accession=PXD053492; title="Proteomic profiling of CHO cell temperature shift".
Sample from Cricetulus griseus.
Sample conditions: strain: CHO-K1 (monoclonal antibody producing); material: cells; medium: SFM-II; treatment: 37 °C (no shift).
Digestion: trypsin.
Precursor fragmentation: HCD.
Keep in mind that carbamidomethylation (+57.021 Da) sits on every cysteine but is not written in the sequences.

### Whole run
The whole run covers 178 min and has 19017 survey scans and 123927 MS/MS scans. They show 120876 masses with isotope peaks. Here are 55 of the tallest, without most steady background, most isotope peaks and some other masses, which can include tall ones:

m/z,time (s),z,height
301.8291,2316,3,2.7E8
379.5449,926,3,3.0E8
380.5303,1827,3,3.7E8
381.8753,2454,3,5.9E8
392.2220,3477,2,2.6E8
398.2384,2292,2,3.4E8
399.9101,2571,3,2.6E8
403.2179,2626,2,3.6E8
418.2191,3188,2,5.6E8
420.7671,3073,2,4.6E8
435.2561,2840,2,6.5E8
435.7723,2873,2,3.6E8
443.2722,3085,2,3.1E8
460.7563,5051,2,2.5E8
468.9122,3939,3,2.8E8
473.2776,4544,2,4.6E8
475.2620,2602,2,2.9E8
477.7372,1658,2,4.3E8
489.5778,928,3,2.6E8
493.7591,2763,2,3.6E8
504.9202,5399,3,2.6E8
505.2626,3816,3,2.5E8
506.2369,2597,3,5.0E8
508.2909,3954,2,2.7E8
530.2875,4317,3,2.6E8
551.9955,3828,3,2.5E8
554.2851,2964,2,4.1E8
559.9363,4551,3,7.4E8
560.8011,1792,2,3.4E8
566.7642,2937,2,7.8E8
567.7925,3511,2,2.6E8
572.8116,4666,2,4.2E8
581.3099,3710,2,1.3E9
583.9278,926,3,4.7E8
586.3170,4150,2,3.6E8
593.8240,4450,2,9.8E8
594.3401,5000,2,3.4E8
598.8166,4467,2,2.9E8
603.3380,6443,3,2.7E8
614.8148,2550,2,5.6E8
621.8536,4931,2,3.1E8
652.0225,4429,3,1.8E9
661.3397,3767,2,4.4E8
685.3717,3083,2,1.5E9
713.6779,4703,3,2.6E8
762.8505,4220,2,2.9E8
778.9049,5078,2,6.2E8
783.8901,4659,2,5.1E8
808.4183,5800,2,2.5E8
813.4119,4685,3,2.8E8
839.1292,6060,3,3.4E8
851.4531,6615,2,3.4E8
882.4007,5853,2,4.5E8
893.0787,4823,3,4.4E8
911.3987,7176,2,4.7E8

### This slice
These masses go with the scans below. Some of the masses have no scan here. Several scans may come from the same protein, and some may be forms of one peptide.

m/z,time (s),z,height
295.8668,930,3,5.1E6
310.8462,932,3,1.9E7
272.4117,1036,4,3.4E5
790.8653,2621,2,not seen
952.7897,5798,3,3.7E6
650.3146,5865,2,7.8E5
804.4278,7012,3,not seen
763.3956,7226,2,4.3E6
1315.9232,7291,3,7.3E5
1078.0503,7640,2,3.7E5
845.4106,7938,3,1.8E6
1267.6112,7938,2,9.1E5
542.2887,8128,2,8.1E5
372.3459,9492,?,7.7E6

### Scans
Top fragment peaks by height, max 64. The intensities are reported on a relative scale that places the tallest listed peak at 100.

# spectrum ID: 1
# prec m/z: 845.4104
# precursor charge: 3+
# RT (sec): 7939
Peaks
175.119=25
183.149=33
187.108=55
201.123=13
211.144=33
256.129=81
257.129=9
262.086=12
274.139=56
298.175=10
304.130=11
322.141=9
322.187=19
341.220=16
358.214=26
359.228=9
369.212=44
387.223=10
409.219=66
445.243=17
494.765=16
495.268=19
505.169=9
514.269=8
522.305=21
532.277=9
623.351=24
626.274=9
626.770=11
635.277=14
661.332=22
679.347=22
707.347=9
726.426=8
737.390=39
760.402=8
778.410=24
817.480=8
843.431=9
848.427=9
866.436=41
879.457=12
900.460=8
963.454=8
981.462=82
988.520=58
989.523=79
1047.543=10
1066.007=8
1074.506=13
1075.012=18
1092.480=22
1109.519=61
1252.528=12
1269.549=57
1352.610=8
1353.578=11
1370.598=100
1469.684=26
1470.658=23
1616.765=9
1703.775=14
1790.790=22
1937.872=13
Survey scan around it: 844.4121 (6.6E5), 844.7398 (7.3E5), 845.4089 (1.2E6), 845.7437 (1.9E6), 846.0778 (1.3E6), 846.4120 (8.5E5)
Plausible peptides:
1. SVSLPIFSSFVTCQDENTLSFR (99%)
Peak identities:
175.12  y1
183.15  int. LP-28
187.11  b2
201.12  int. SL
211.14  int. LP
256.13  b3-18
262.09  int. TC
274.14  b3
298.18  int. SLP
304.13  int. FSS-18
322.14  int. FSS
322.19  y2
358.21  int. PIF
359.23  a4
369.21  b4-18
387.22  b4
409.22  y3
445.24  int. PIFS
505.17  int. TCQD
522.31  y4
532.28  int. PIFSS
623.35  y5
626.27  y10-18(2+)
626.77  y10-17(2+)
635.28  y10(2+)
679.35  int. PIFSSF
737.39  y6
848.43  y7-18
866.44  y7
963.45  y8-18
981.46  y8
1047.54  b10-18
1074.51  y18(2+)
1075.01  y18(2+) M+1
1109.52  y9
1252.53  y10-17
1269.55  y10
1353.58  y11-17
1370.60  y11
1703.78  y14
1790.79  y15
1937.87  y16

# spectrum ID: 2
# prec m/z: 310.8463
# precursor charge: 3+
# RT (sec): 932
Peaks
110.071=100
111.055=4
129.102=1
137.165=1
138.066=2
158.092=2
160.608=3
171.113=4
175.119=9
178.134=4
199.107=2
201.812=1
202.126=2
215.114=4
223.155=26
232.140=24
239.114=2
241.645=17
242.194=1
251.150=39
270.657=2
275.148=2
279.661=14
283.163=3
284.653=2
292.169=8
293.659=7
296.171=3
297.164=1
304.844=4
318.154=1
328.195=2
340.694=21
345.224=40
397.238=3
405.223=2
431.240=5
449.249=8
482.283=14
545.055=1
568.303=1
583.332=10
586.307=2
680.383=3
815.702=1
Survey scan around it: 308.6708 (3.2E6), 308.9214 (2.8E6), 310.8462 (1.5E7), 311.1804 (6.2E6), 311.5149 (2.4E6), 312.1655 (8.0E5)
Plausible peptides:
1. HLPTHIGR (99%)
Peak identities:
110.07  Imm-H
158.09  y1-17
171.11  int. IG
175.12  y1
199.11  int. PT
215.11  y2-17
223.16  a2
232.14  y2
239.11  int. TH
241.65  y4(2+)
251.15  b2
283.16  y5-18(2+)
284.65  b5-18(2+)
292.17  y5(2+)
293.66  b5(2+)
304.84  prec-18(3+)
328.20  y3-17
340.69  y6(2+)
345.22  y3
397.24  y7(2+)
431.24  b4-18
449.25  b4
482.28  y4
568.30  b5-18
583.33  y5
586.31  b5
680.38  y6

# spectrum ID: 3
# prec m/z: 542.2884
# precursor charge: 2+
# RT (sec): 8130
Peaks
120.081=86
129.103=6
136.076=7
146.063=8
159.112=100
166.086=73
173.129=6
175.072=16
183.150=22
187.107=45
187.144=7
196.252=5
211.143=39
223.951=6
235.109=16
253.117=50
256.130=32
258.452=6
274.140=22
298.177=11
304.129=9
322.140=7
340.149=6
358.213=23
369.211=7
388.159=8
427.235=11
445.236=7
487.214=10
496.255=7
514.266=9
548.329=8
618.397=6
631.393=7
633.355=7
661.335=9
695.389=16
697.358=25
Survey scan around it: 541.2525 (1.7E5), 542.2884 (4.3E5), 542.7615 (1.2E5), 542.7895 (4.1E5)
Relative to scan 1, this peptide measures about 1450.65 Da lighter. The peaks in common include scan 1's b2 and b3. Moved by the same mass: scan 1's y15 to 340.15 (y3 here), y16 to 487.21 (y4 here).
Plausible peptides:
1. SVSLPIFSSF (99%)
Peak identities:
120.08  Imm-F
159.11  a2
166.09  y1
175.07  int. SS
183.15  int. LP-28
187.11  b2
211.14  int. LP
235.11  y2-18
253.12  y2
256.13  b3-18
274.14  b3
298.18  int. SLP
322.14  y3-18
340.15  y3
358.21  int. PIF
369.21  b4-18
487.21  y4
697.36  y6

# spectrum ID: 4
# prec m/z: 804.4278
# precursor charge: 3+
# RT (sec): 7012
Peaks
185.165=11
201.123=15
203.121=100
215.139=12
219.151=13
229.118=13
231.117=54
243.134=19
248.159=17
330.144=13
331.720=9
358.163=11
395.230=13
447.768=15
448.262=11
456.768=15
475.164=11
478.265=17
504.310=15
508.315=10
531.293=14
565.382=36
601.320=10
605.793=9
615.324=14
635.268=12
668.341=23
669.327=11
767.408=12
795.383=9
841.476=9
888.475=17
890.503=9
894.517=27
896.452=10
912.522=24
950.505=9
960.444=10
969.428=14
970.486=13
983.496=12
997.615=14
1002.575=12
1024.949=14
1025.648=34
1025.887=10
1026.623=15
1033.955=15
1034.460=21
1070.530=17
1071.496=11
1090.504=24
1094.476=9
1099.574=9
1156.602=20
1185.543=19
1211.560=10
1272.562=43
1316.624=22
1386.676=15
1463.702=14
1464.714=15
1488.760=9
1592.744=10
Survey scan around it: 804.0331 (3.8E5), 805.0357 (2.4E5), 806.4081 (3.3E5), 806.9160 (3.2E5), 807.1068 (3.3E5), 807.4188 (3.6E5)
Plausible peptides:
1. VRVPLPYSILSDSSEVCLFTK isolated at M+1 (99%)
Peak identities:
248.16  y2
331.72  b6(2+)
395.23  y3
447.77  b8-18(2+)
456.77  b8(2+)
504.31  b9-18(2+)
508.32  y4
565.38  b5
668.34  y5
767.41  y6
894.52  b8-18
896.45  y7
912.52  b8
983.50  y8
1070.53  y9
1185.54  y10
1272.56  y11

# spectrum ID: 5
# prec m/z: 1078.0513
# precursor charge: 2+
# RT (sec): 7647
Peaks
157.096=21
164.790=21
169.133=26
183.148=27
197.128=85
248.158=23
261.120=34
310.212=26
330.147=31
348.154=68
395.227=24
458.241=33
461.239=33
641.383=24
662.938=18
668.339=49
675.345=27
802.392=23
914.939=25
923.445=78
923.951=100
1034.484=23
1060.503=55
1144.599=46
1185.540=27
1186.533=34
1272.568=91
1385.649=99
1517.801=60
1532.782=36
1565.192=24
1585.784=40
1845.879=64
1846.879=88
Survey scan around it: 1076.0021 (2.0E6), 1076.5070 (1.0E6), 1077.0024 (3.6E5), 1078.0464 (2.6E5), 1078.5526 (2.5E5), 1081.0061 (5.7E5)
Plausible peptides:
1. VPLPYSILSDSSEVCLFTK (99%)
Peak identities:
169.13  a2
197.13  b2
248.16  y2
261.12  int. PY
310.21  b3
348.15  int. PYS
395.23  y3
461.24  int. LPYS
668.34  y5
914.94  y16-17(2+)
923.45  y16(2+)
923.95  y16(2+) M+1
1185.54  y10
1186.53  y10 M+1
1272.57  y11
1385.65  y12
1585.78  y14
1845.88  y16
1846.88  y16 M+1

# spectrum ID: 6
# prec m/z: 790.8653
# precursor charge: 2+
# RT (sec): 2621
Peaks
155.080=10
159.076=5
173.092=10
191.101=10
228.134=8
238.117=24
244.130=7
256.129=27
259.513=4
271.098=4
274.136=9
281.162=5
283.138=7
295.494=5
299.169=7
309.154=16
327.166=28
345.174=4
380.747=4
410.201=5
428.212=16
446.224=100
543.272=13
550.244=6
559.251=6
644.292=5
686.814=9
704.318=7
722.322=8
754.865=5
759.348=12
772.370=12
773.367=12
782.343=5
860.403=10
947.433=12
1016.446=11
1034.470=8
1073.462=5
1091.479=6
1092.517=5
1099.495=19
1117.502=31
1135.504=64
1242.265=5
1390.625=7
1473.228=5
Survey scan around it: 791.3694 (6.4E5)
Plausible peptides:
1. KDDLASETSSTPGTAT (99%)
Peak identities:
155.08  int. PG
159.08  int. AS
173.09  y2-18
191.10  y2
238.12  int. TPG-18
244.13  b2
256.13  int. TPG
274.14  y3-18
327.17  int. PGTA
428.21  y5-18
446.22  y5
543.27  b5
559.25  b11-18(2+)
686.81  b14-18(2+)
722.32  b15-18(2+)
759.35  b7
782.34  prec-17(2+)
860.40  b8
947.43  b9
1016.45  b10-18
1034.47  b10
1091.48  y12-18
1117.50  b11-18
1135.50  b11
1390.63  b14

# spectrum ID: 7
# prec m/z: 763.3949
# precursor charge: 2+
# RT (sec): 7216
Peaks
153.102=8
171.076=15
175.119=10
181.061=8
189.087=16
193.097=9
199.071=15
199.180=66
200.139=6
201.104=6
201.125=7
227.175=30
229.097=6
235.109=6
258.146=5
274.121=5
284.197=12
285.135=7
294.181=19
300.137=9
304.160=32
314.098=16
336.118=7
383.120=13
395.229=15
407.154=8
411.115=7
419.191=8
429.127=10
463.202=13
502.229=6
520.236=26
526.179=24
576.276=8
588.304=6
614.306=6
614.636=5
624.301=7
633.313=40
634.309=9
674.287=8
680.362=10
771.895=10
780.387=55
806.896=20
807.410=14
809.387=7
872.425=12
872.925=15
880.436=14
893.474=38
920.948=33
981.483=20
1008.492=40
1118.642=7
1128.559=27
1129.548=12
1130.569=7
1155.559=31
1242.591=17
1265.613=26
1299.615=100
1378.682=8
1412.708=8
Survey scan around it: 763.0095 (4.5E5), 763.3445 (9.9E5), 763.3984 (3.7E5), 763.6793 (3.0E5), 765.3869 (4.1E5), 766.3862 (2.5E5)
Plausible peptides:
1. LLGSFDIFITDER (99%)
Peak identities:
175.12  y1
199.18  a2
227.18  b2
235.11  int. SF
258.15  int. LGS
284.20  b3
304.16  y2
407.15  int. GSFD
419.19  y3
502.23  y4-18
520.24  y4
633.31  b6
780.39  y6
893.47  b8
1008.49  y8
1155.56  y9
1242.59  y10
1299.62  y11
1412.71  y12
Likely also present: ESDDPMAYIHFTAEGEVTFK (3+, m/z 763.01): y2 294.18, y3 395.23, y6 680.36, y8 880.44, y9 981.48, y10 1128.56, y11 1265.61

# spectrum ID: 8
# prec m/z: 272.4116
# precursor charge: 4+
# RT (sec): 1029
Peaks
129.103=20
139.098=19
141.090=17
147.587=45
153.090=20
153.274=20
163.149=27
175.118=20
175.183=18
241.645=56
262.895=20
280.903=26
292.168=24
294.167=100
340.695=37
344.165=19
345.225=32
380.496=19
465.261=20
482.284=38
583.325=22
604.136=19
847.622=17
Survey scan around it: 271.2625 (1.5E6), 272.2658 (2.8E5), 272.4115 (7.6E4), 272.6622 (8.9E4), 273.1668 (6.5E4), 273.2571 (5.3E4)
Relative to scan 2, the neutral mass is about 156.10 Da heavier. The peaks in common include scan 2's y1, y3, y4, y4(2+), y5, y5(2+) and y6(2+).
Plausible peptides:
1. RHLPTHIGR (99%)
Peak identities:
147.59  b2(2+)
175.12  y1
241.65  y4(2+)
292.17  y5(2+)
294.17  b2
340.70  y6(2+)
345.23  y3
465.26  y4-17
482.28  y4
583.33  y5

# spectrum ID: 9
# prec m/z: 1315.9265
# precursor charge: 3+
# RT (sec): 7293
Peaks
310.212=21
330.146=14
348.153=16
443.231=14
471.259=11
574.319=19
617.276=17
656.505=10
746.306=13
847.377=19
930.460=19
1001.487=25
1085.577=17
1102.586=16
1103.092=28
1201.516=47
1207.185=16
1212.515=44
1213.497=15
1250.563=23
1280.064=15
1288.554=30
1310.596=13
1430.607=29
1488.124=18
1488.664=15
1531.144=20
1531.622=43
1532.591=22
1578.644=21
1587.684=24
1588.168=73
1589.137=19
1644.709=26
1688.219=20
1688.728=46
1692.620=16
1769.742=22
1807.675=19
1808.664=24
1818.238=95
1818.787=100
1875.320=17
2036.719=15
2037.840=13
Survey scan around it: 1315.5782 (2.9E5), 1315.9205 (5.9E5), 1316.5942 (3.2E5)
Plausible peptides:
1. VPLPYSILSDSSEVCLFTKDDCESPEQTECFYK isolated at M+2 (90%)
Peak identities:
310.21  b3
330.15  int. PYS-18
348.15  int. PYS
471.26  int. PLPY
574.32  int. PYSIL
617.28  y4
746.31  y5
847.38  y6
1085.58  b10
1201.52  y9
1288.55  y10
1531.14  y25(2+)
1578.64  y26-18(2+)
1587.68  y26(2+)
1692.62  y13
1807.68  y14
1808.66  y14 M+1

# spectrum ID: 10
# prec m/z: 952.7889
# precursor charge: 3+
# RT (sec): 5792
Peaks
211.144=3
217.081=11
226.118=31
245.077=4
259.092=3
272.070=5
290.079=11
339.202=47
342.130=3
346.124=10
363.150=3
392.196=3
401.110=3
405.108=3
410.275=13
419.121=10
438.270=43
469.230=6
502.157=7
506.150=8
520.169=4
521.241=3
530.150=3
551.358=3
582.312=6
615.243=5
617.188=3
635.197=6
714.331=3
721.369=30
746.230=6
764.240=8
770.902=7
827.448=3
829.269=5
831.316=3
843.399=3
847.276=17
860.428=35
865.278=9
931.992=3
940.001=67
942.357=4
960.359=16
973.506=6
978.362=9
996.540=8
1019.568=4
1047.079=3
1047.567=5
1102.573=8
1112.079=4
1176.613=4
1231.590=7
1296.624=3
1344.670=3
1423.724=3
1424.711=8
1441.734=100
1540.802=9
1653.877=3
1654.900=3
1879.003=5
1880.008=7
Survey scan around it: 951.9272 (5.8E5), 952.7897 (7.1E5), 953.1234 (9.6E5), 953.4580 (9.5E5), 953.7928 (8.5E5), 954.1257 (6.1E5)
Plausible peptides:
1. TDECEETIPQLVPIEEIPNKENMK (99%)
Peak identities:
211.14  int. IP
217.08  b2
226.12  int. PQ
245.08  int. DE
259.09  int. EE
272.07  int. EC-18
290.08  int. EC
339.20  int. IPQ
346.12  b3
392.20  y3
401.11  int. ECE-18
405.11  int. DEC
419.12  int. ECE
438.27  int. PQLV
469.23  int. PIEE
506.15  b4
520.17  int. CEET
521.24  y4
582.31  int. PIEEI
617.19  b5-18
635.20  b5
721.37  y12(2+)
746.23  b6-18
764.24  b6
770.90  y13(2+)
827.45  y14(2+)
843.40  y7-17
847.28  b7-18
860.43  y7
865.28  b7
940.00  y16(2+)
960.36  b8-18
973.51  y8
978.36  b8
996.54  y17(2+)
1047.08  y18(2+)
1102.57  y9
1231.59  y10
1344.67  y11
1423.72  y12-18
1424.71  y12-17
1441.73  y12
1540.80  y13
1653.88  y14
1879.00  y16
1880.01  y16 M+1

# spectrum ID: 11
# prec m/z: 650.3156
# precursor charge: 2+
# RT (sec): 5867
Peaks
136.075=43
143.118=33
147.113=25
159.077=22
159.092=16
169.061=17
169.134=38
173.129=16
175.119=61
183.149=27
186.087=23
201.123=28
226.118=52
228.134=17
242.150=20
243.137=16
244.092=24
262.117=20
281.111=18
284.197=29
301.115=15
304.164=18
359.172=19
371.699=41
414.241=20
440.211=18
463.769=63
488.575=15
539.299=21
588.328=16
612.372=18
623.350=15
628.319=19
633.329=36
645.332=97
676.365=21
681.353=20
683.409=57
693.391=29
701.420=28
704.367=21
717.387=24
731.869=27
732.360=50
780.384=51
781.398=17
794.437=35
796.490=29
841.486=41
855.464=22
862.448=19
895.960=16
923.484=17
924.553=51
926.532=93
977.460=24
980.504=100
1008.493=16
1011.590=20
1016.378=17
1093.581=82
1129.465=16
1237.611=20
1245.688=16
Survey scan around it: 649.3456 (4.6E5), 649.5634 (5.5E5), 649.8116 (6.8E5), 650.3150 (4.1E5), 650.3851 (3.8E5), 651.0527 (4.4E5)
Compared with scan 7, this peptide measures about 226.16 Da lighter. Shared peaks include scan 7's y1, y2 and y8.
Plausible peptides:
1. GSFDIFITDER (70%)
Peak identities:
175.12  y1
304.16  y2
633.33  y5
780.38  b7
1008.49  y8

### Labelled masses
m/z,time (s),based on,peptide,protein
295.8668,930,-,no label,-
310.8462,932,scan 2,HLPTHIGR,Rsl1d1
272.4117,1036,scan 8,RHLPTHIGR,Rsl1d1
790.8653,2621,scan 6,KDDLASETSSTPGTAT,Rsl1d1
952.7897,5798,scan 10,TDECEETIPQLVPIEEIPNKENMK,Rsl1d1
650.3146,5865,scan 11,GSFDIFITDER (uncertain),"Rsl1d1, if the peptide is right"
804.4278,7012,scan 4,VRVPLPYSILSDSSEVCLFTK isolated at M+1,Rsl1d1
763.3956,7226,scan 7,LLGSFDIFITDER,Rsl1d1
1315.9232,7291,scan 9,VPLPYSILSDSSEVCLFTKDDCESPEQTECFYK isolated at M+2,Rsl1d1
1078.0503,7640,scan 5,VPLPYSILSDSSEVCLFTK,Rsl1d1
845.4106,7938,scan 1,SVSLPIFSSFVTCQDENTLSFR,Rsl1d1
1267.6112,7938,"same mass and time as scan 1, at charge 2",SVSLPIFSSFVTCQDENTLSFR,Rsl1d1
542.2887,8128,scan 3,SVSLPIFSSF,Rsl1d1
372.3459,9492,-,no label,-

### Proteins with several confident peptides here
- Scans 1, 2, 3, 4, 5, 6, 7, 8, 9 and 10: 10 peptides of Ribosomal L1 domain-containing protein 1 (Rsl1d1, G3GWL7). These scans cover residues 77-111, 144-156, 159-167, 254-275, 306-321 and 338-361 of its 442 residues. Scan 11 may belong here too.